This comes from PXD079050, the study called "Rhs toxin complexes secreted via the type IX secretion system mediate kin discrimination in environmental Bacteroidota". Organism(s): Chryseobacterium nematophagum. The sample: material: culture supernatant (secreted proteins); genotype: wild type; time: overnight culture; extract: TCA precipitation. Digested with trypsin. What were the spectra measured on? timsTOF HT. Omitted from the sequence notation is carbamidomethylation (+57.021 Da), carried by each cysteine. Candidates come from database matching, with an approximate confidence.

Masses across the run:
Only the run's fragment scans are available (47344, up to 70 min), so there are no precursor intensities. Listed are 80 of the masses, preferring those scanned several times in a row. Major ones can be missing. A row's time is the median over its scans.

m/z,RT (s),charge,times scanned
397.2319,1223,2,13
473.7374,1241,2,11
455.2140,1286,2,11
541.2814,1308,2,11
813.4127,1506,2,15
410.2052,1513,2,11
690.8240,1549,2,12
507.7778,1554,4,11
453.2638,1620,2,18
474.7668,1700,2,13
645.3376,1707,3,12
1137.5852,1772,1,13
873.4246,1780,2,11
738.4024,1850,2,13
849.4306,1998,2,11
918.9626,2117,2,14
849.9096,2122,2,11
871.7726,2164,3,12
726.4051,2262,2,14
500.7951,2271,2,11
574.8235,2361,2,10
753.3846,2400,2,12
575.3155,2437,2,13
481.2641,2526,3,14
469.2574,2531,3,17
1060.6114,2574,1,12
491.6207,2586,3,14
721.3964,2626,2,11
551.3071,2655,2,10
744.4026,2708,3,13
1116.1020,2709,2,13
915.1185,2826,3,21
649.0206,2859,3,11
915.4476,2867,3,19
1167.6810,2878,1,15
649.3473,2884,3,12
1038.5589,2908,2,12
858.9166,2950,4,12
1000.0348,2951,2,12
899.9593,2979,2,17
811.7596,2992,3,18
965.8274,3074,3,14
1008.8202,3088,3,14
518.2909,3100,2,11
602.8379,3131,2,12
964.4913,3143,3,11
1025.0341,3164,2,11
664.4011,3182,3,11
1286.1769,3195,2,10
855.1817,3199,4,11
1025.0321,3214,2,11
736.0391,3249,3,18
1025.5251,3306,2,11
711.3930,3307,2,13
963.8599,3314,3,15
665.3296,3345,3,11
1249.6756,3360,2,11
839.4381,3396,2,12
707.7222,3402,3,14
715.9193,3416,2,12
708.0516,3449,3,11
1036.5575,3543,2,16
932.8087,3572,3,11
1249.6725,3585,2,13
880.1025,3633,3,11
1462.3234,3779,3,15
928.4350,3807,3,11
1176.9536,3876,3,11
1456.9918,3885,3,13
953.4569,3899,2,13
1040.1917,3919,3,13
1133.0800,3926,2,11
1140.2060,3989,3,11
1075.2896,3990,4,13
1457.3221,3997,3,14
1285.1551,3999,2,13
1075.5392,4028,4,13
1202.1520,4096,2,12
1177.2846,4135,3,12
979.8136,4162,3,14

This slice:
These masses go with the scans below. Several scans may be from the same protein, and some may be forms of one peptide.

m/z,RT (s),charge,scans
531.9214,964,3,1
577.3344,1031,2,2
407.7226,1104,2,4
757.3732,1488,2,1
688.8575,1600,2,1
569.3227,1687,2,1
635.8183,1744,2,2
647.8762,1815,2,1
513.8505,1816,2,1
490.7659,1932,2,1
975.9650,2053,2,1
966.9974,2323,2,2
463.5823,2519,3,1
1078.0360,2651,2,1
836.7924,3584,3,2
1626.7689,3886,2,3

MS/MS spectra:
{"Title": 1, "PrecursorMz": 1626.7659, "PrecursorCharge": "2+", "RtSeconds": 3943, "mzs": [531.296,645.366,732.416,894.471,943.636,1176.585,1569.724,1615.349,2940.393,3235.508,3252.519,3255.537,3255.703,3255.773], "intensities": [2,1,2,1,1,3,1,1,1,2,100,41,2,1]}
Candidate sequences: no peptide assigned

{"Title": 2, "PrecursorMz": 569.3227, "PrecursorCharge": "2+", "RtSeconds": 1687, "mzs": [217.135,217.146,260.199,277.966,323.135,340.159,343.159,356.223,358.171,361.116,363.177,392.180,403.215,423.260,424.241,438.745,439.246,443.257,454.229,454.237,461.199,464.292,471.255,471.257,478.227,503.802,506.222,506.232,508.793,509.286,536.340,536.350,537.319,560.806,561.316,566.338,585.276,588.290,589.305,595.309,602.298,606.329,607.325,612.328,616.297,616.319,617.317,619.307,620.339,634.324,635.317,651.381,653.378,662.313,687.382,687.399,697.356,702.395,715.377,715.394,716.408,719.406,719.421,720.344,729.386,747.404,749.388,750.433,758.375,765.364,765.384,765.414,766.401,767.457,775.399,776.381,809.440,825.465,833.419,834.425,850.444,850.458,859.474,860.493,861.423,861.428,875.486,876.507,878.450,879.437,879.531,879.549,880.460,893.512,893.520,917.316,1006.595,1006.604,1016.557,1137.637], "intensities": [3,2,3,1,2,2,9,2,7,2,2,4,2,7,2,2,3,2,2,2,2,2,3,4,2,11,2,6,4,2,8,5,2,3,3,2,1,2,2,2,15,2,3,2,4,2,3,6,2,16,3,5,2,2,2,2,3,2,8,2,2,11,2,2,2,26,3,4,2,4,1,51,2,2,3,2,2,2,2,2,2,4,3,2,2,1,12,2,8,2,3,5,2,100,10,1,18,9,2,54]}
Candidate sequences:
* MIKNDLYLK, probability 99%
From: Uroporphyrinogen decarboxylase (hemE, A0A3M7LEF6)
Assignments: {"y2 +LK": 260.199, "y3 +Y": 423.260, "y4 +L": 536.340, "y5 +D": 651.381, "y6 +N": 765.414, "y7 +K": 893.512, "y8 +I": 1006.595, "y8^2": 503.802, "b5": 602.298, "b6 +L": 715.377, "b7 +Y": 878.450, "y6-H2O": 747.404, "y7-H2O": 875.486, "y7-NH3^2": 438.745, "b5-NH3": 585.276, "b7-NH3": 861.423, "a2": 217.135, "precursor-NH3^2": 560.806, "precursor": 1137.637, "int. KND": 358.171, "int. DLY": 392.180, "int. IKND": 471.257}

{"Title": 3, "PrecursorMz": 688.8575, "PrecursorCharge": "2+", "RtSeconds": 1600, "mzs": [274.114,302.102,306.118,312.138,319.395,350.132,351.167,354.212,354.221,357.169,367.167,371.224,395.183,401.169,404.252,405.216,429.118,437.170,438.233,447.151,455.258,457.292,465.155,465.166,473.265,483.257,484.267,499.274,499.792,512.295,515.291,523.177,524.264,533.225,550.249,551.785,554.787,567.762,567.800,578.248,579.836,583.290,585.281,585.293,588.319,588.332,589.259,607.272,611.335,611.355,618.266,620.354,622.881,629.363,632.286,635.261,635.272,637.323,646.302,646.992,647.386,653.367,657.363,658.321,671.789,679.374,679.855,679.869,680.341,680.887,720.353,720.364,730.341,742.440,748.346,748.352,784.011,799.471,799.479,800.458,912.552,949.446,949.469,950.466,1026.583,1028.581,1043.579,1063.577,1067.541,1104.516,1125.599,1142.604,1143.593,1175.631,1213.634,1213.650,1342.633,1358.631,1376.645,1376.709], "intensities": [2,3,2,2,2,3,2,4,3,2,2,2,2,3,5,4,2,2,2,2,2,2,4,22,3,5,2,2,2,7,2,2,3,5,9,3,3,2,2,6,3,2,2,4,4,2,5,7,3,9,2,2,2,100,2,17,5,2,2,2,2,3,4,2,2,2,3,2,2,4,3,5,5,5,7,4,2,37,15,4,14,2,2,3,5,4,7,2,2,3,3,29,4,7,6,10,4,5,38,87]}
Candidate sequences:
* YADDLGIPQKEK, probability 99%
From: DNA gyrase subunit B (gyrB, A0A3M7LE04)
Assignments: {"y3 +KEK": 404.252, "y5 +PQ": 629.363, "y6 +I": 742.440, "y7 +G": 799.471, "y8 +L": 912.552, "y10 +DD": 1142.604, "y11 +A": 1213.650, "b3 +YAD": 350.132, "b4 +D": 465.166, "b5 +L": 578.248, "b6 +G": 635.272, "b7 +I": 748.352, "y4-NH3": 515.291, "y5-H2O": 611.355, "y10-NH3": 1125.599, "b4-H2O": 447.151, "b7-H2O": 730.341, "a4": 437.170, "a5": 550.249, "a6": 607.272, "precursor-H2O^2": 679.855, "precursor-NH3^2": 680.341, "precursor": 1376.709, "int. ADD": 302.102, "int. PQK": 354.212, "int. DDLG": 401.169, "int. PQKE": 483.257}

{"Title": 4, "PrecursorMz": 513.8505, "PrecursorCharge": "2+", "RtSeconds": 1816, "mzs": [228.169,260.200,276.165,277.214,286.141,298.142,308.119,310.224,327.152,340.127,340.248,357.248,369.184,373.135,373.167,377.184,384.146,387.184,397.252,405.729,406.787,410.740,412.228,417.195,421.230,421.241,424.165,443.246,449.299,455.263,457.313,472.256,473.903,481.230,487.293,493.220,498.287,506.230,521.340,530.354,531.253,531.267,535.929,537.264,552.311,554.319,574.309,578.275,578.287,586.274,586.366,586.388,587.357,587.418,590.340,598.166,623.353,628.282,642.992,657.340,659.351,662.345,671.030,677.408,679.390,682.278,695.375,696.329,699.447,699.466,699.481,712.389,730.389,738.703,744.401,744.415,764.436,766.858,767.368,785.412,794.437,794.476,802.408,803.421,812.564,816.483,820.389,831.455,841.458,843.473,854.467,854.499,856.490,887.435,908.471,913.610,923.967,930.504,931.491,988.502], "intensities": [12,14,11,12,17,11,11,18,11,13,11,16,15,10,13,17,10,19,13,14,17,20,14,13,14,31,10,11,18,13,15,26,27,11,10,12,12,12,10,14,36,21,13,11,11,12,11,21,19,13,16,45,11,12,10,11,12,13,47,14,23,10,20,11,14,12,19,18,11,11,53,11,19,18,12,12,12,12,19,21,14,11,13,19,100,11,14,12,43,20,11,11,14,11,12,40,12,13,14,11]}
Candidate sequences:
* ITLITKPIK, probability 99%
From: Gliding motility-associated C-terminal domain-containing protein (D1632_17905, A0A3M7L881)
Assignments: {"y2 +IK": 260.200, "y3 +P": 357.248, "y5 +TK": 586.388, "y6 +I": 699.481, "y7 +L": 812.564, "y7^2": 406.787, "y8 +T": 913.610, "y8^2": 457.313}

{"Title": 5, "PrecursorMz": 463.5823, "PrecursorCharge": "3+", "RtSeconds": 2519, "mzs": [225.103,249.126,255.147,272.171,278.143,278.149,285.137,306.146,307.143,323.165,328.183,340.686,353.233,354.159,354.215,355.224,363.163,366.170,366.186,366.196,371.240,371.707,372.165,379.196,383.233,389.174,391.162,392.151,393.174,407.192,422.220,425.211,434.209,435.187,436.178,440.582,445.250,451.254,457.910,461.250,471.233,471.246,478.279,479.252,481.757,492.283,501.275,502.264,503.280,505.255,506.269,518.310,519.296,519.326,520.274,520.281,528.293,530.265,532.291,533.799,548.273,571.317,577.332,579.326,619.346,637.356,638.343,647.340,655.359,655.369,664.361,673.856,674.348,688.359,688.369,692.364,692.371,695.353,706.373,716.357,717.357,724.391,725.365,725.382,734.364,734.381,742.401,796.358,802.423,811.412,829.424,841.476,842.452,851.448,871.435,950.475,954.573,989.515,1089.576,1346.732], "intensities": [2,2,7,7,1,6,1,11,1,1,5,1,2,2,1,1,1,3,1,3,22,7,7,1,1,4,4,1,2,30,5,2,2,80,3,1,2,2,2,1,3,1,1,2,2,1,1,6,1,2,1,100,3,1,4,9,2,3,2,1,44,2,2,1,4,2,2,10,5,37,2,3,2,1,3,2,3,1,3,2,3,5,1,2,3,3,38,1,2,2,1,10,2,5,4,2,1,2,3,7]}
Candidate sequences: no confident match

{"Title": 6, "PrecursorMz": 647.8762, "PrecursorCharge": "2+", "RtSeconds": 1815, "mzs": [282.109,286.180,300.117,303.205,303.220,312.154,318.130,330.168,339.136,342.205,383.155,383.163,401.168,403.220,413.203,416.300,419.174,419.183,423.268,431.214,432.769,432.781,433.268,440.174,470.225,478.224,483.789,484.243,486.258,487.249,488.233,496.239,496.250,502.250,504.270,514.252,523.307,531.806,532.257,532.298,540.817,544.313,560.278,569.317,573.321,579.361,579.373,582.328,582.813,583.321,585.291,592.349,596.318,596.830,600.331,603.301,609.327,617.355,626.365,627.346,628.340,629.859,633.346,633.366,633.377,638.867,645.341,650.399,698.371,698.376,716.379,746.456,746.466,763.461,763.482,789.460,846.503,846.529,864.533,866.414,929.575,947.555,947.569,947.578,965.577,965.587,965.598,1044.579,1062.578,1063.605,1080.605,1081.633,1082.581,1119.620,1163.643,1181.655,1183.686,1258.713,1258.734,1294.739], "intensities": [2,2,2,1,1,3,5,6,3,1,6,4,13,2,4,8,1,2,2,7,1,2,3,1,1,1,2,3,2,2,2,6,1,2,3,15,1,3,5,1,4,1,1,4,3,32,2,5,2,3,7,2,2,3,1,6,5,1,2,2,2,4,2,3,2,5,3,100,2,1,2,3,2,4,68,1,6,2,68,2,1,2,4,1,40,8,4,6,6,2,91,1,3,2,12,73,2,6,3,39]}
Candidate sequences:
* ITDTTIAYLKR, probability 99%
From: Uroporphyrinogen decarboxylase (hemE, A0A3M7LEF6)
Assignments: {"y3 +LKR": 416.300, "y4 +Y": 579.361, "y5 +A": 650.399, "y6 +I": 763.482, "y7 +T": 864.533, "y7^2": 432.769, "y8 +T": 965.577, "y9 +D": 1080.605, "y10 +T": 1181.655, "b3 +ITD": 330.168, "b4 +T": 431.214, "b5 +T": 532.257, "b6 +I": 645.341, "b7 +A": 716.379, "y5-NH3": 633.377, "y6-NH3": 746.456, "y7-H2O": 846.529, "y8-H2O": 947.569, "y9-H2O^2": 531.806, "y9-NH3^2": 532.298, "y10-H2O": 1163.643, "y10-H2O^2": 582.328, "y10-NH3^2": 582.813, "b3-H2O": 312.154, "b4-H2O": 413.203, "b5-H2O": 514.252, "b7-H2O": 698.371, "a4": 403.220, "a5": 504.270, "a6": 617.355, "precursor-H2O^2": 638.867, "precursor": 1294.739, "int. TDT-H2O": 300.117, "int. TDT": 318.130}

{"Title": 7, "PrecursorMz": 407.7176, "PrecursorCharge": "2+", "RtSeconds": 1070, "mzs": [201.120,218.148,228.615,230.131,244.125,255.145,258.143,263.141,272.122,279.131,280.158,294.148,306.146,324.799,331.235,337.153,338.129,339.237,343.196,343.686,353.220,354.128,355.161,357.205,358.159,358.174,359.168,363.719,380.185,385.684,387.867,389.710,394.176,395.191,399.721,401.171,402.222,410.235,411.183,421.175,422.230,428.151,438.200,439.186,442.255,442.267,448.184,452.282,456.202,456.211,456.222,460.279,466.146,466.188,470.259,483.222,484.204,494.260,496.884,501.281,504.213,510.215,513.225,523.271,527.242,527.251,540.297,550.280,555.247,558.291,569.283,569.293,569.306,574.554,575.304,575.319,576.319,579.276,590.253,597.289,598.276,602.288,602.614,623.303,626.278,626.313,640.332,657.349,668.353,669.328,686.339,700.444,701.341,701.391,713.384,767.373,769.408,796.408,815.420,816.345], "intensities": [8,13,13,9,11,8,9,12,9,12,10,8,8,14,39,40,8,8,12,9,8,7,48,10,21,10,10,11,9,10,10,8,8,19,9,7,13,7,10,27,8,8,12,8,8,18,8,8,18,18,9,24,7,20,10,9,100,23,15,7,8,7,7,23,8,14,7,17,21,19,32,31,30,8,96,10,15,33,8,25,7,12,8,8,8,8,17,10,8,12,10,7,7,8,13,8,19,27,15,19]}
Candidate sequences:
* [Gln->pyro-Glu]-QKDEIAK, probability 98%
From: Dihydrolipoamide acetyltransferase component of pyruvate dehydrogenase complex (D1632_11965, A0A3M7L6W7)
Assignments: {"y2 +AK": 218.148, "y3 +I": 331.235, "y4 +E": 460.279, "y5 +D": 575.304, "b3 +[Gln->pyro-Glu]-QKD": 355.161, "b4 +E": 484.204, "b5 +I": 597.289, "y2-NH3": 201.120, "y4-H2O": 442.267, "y6-H2O^2": 343.196, "y6-NH3^2": 343.686, "b3-H2O": 337.153, "b4-H2O": 466.188, "b5-H2O": 579.276, "a4": 456.211, "a5": 569.293, "int. DEI": 358.159}

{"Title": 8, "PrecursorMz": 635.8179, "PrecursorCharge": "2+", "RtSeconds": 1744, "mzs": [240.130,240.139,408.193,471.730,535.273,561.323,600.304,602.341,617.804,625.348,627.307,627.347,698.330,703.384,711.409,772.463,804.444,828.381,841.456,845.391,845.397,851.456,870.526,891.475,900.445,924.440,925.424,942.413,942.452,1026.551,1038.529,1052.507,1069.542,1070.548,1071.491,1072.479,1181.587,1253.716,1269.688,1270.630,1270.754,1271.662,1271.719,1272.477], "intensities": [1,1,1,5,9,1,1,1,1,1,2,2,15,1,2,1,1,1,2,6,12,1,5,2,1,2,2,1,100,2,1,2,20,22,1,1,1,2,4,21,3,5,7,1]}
Candidate sequences:
* AEKPFYCSLR, probability 99%
From: Gliding motility-associated C-terminal domain-containing protein (D1632_17905, A0A3M7L881)
Assignments: {"y4": 535.273, "y5 +Y": 698.330, "y6 +F": 845.397, "y7 +P": 942.452, "y7^2": 471.730, "y8 +K": 1070.548, "y9^2 +E": 600.304, "y6-NH3": 828.381, "y7-H2O": 924.440, "y7-NH3": 925.424, "y9-H2O": 1181.587, "precursor-NH3^2": 627.307, "precursor": 1270.630, "int. PFY": 408.193}

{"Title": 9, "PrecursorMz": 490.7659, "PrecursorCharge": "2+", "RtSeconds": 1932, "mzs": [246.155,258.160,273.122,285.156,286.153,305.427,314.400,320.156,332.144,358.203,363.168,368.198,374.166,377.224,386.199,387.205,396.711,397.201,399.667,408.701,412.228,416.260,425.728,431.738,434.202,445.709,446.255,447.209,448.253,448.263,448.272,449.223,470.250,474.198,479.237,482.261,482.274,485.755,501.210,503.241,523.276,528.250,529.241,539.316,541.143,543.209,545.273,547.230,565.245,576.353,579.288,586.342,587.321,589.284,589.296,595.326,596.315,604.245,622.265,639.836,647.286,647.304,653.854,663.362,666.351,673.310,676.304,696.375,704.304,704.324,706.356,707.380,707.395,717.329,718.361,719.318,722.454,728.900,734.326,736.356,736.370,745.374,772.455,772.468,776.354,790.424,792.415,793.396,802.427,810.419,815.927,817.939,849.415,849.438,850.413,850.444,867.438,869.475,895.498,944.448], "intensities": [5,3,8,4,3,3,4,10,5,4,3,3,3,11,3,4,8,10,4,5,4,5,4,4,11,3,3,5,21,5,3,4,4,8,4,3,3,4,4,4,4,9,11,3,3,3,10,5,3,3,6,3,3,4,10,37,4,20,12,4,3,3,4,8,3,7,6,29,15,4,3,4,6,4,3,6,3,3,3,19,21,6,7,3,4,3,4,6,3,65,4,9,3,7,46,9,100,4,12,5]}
Candidate sequences:
* LGNTFAMVK, probability 99%
From: Gliding motility-associated C-terminal domain-containing protein (D1632_17905, A0A3M7L881)
Assignments: {"y3 +MVK": 377.224, "y4 +A": 448.263, "y5 +F": 595.326, "y6 +T": 696.375, "y7 +N": 810.419, "y8 +G": 867.438, "b3 +LGN": 285.156, "b4 +T": 386.199, "y7-H2O": 792.415, "y7-NH3": 793.396, "y7-H2O^2": 396.711, "y7-NH3^2": 397.201, "y8-H2O": 849.438, "y8-NH3": 850.413, "b4-H2O": 368.198, "b7-H2O": 717.329, "int. NTF": 363.168, "int. NTFA": 434.202, "int. FAMV": 449.223}

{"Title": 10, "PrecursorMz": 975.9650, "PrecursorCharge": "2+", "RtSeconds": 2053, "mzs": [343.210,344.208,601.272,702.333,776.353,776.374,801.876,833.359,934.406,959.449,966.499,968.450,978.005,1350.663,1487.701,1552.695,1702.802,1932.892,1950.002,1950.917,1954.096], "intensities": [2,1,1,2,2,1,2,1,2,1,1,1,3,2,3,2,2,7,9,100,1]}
Candidate sequences:
* TFTNHTMTLQGNFDPAR, probability 90%
From: Uroporphyrinogen decarboxylase (hemE, A0A3M7LEF6)
Assignments: {"y3 +PAR": 343.210, "y7": 776.374, "y12": 1350.663, "y13 +H": 1487.701, "y15 +TN": 1702.802, "b5": 601.272, "b6 +T": 702.333, "b7 +M": 833.359, "b8 +T": 934.406, "precursor": 1950.917}

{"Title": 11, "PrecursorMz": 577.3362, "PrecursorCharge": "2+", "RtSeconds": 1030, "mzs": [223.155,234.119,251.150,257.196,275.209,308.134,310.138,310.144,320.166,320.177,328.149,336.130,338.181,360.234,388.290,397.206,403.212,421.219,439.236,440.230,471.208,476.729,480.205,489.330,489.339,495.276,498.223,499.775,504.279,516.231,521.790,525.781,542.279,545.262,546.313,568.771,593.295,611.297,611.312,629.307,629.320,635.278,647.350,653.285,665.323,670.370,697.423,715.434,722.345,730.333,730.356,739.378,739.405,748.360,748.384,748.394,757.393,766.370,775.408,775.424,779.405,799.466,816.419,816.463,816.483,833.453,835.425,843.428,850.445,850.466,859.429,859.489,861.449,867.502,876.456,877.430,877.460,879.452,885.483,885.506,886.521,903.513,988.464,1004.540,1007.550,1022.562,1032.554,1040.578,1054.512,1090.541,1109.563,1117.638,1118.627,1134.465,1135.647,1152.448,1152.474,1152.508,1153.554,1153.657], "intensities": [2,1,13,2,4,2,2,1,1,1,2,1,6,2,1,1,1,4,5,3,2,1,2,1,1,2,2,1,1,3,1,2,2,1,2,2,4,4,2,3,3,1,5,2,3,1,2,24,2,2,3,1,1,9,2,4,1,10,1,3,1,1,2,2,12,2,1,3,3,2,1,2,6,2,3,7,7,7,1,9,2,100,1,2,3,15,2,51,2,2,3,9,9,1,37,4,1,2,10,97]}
Candidate sequences:
* LHSTPETIKK, probability 99%
From: Uroporphyrinogen decarboxylase (hemE, A0A3M7LEF6)
Assignments: {"y2 +KK": 275.209, "y3 +I": 388.290, "y4 +T": 489.339, "y6 +PE": 715.434, "y7 +T": 816.483, "y8 +S": 903.513, "y9 +H": 1040.578, "b2 +LH": 251.150, "b3 +S": 338.181, "b6 +TPE": 665.323, "b7 +T": 766.370, "b8 +I": 879.452, "b8^2": 440.230, "b9 +K": 1007.550, "b9^2": 504.279, "y2-H2O": 257.196, "y6-H2O": 697.423, "y8-H2O": 885.506, "y9-H2O": 1022.562, "b4-H2O": 421.219, "b7-H2O": 748.360, "b8-H2O": 861.449, "b9-H2O^2": 495.276, "a2": 223.155, "precursor": 1153.657, "int. TPE-H2O": 310.138, "int. TPE": 328.149}

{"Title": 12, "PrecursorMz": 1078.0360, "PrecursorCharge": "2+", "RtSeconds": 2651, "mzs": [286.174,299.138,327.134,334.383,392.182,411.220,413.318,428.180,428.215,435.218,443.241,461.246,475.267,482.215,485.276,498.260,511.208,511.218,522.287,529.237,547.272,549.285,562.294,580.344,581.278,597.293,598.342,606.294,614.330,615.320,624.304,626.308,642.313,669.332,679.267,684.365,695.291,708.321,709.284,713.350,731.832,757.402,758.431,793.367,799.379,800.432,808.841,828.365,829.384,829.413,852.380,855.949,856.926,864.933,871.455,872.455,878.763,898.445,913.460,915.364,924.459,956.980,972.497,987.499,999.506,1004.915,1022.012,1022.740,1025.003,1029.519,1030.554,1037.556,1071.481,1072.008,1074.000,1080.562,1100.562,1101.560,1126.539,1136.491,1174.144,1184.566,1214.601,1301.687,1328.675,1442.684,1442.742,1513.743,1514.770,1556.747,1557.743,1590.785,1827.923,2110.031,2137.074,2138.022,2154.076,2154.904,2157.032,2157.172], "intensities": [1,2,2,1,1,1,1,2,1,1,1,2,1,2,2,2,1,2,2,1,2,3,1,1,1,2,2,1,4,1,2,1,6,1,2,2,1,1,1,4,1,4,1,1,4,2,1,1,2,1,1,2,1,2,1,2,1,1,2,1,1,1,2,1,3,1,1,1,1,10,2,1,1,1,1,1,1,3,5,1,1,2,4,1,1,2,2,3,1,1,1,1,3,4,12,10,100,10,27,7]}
Candidate sequences:
* YYTTLADLNAGTNPISDPTK, probability 99%
From: Gliding motility-associated C-terminal domain-containing protein (D1632_17905, A0A3M7L881)
Assignments: {"y5": 547.272, "y7 +PI": 757.402, "y8 +N": 871.455, "y9 +T": 972.497, "y10 +G": 1029.519, "y11 +A": 1100.562, "y12 +N": 1214.601, "y15 +ADL": 1513.743, "b2 +YY": 327.134, "b3 +T": 428.180, "b5 +TL": 642.313, "b6 +A": 713.350, "b10": 1126.539, "y19-H2O^2": 987.499, "b4-H2O": 511.218, "b5-H2O": 624.304, "b15-H2O": 1590.785, "a2": 299.138}

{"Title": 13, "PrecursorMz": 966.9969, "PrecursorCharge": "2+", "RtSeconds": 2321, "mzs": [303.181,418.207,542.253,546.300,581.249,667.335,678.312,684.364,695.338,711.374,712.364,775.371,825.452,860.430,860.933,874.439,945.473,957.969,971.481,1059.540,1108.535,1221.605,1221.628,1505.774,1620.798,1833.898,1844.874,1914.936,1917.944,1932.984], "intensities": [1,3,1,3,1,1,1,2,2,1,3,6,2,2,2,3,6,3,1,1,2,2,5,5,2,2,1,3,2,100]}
Candidate sequences: unassigned

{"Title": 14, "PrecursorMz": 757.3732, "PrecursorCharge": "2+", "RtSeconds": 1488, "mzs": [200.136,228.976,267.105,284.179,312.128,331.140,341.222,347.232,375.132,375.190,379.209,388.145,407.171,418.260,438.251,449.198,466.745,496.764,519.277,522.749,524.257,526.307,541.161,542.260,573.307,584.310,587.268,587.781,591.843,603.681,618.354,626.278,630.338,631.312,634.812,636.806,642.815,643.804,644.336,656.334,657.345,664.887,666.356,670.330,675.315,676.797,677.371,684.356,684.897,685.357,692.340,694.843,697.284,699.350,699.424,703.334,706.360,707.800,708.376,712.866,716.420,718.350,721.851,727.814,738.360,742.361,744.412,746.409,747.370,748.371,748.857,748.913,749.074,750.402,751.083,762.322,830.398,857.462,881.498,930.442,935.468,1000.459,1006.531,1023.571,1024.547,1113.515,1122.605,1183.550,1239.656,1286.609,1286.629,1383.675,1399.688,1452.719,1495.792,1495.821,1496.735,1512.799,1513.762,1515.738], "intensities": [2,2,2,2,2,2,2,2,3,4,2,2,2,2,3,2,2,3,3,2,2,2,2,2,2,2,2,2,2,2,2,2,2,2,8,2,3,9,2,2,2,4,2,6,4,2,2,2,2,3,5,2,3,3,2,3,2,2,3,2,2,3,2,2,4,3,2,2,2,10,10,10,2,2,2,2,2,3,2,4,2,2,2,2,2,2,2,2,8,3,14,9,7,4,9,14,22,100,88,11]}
Candidate sequences:
* NIIENAMNSKDHK, probability 90%
From: Fasciclin domain-containing protein (D1632_11320, A0A3M7LCB4)
Assignments: {"y8": 930.442, "y9^2 +N": 522.749, "y10^2 +E": 587.268, "y11 +I": 1286.609, "y11^2": 643.804, "y12 +I": 1399.688, "b3 +NII": 341.222, "b5 +EN": 584.310, "y11-H2O^2": 634.812, "b12-H2O^2": 675.315, "a2": 200.136, "precursor-H2O^2": 748.371, "precursor-NH3^2": 748.857}

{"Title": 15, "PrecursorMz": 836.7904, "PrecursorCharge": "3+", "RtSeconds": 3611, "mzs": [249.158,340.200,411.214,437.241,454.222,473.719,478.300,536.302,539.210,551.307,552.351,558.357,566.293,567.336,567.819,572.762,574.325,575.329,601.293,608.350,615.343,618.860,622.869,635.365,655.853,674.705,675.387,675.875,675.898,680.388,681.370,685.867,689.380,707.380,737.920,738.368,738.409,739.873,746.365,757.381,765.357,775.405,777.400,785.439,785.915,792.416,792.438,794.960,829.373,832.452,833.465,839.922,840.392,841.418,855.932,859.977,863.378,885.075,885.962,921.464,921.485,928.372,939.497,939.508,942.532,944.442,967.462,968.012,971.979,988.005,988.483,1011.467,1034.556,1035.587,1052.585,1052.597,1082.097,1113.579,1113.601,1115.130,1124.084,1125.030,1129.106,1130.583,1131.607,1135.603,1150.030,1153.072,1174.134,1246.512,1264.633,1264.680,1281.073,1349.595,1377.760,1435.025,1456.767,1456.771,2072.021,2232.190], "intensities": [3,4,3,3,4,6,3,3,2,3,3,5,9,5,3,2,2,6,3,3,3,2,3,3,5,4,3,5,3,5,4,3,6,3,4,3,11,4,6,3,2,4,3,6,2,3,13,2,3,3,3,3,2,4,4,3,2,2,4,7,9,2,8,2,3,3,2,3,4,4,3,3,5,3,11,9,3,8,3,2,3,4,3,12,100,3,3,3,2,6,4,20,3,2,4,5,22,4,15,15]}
Candidate sequences:
* YIANLGHGILPN[Deamidated]IPLENAEAFIK, probability 90%
From: Uroporphyrinogen decarboxylase (hemE, A0A3M7LEF6)
Assignments: {"y4": 478.300, "y7 +NAE": 792.416, "y8 +E": 921.464, "y9 +L": 1034.556, "y10 +P": 1131.607, "y13 +PN[Deamidated]I": 1456.767, "y14^2 +L": 785.439, "y21": 2232.190, "b5": 575.329, "b9": 939.508, "b10 +L": 1052.585, "b12 +PN[Deamidated]": 1264.680, "b13 +I": 1377.760, "b13^2": 689.380, "b14^2 +P": 737.920, "y7-NH3": 775.405, "y10-H2O": 1113.601, "y15-NH3^2": 833.465, "b9-H2O": 921.485, "b13-H2O^2": 680.388, "b14-H2O": 1456.771, "a2": 249.158}

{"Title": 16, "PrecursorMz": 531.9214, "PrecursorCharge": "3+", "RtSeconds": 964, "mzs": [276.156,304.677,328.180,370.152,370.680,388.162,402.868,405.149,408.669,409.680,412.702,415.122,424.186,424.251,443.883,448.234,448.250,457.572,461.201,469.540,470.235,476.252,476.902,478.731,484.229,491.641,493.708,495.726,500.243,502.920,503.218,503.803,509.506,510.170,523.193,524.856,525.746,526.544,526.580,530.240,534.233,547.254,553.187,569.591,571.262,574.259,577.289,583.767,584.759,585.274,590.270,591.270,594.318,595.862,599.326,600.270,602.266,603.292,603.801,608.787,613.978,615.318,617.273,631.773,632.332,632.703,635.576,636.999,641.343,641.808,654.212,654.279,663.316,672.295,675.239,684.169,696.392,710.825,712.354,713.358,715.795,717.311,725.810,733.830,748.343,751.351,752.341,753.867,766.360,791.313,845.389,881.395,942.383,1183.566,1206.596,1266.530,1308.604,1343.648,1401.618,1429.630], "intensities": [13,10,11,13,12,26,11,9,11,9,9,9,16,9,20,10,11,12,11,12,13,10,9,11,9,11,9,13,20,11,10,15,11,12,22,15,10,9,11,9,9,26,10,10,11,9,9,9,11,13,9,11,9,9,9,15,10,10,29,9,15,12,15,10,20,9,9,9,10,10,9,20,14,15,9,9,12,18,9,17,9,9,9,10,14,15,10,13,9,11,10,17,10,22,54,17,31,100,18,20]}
Candidate sequences:
* SYHLHNEHQATEK, probability 99%
From: Ribosomal RNA small subunit methyltransferase I (rsmI, A0A3M7TBV6)
Assignments: {"y2 +EK": 276.156, "y4 +AT": 448.234, "y6 +HQ": 713.358, "y8^2 +NE": 478.731, "y9^2 +H": 547.254, "y10 +L": 1206.596, "y10^2": 603.801, "y10^3": 402.868, "y11 +H": 1343.648, "y12^2 +Y": 753.867, "b3 +SYH": 388.162, "b6 +LHN": 752.341, "b7 +E": 881.395, "y7-H2O^2": 412.702, "y11-H2O^2": 663.316, "b3-H2O": 370.152, "b10-H2O^2": 600.270, "b12-H2O": 1429.630, "b12-NH3^2": 715.795}

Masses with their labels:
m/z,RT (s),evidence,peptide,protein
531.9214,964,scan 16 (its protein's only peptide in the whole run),SYHLHNEHQATEK,rsmI (rests on one peptide)
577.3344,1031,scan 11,LHSTPETIKK,hemE
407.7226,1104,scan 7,[Gln->pyro-Glu]-QKDEIAK,Dihydrolipoamide acetyltransferase component of pyruvate dehydrogenase complex (A0A3M7L6W7)
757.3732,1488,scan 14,NIIENAMNSKDHK,Fasciclin domain-containing protein (A0A3M7LCB4)
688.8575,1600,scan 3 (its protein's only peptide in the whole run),YADDLGIPQKEK,gyrB (rests on one peptide)
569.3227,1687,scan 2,MIKNDLYLK,hemE
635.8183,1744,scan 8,AEKPFYCSLR,Gliding motility-associated C-terminal domain-containing protein (A0A3M7L881)
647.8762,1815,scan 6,ITDTTIAYLKR,hemE
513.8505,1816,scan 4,ITLITKPIK,Gliding motility-associated C-terminal domain-containing protein (A0A3M7L881)
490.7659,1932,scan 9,LGNTFAMVK,Gliding motility-associated C-terminal domain-containing protein (A0A3M7L881)
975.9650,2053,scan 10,TFTNHTMTLQGNFDPAR,hemE
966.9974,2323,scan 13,no label,-
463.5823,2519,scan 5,no label,-
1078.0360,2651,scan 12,YYTTLADLNAGTNPISDPTK,Gliding motility-associated C-terminal domain-containing protein (A0A3M7L881)
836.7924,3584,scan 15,YIANLGHGILPN[Deamidated]IPLENAEAFIK,hemE
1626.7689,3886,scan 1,no label,-

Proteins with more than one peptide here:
- Scans 2, 6, 10, 11 and 15: 5 peptides of Uroporphyrinogen decarboxylase (hemE, A0A3M7LEF6). These scans cover residues 1-9, 182-192, 272-298 and 312-334 of its 343 residues.
- Scans 4, 8, 9 and 12: 4 peptides of Gliding motility-associated C-terminal domain-containing protein (D1632_17905, A0A3M7L881). These scans cover residues 103-112, 252-260, 656-675 and 699-707 of its 936 residues.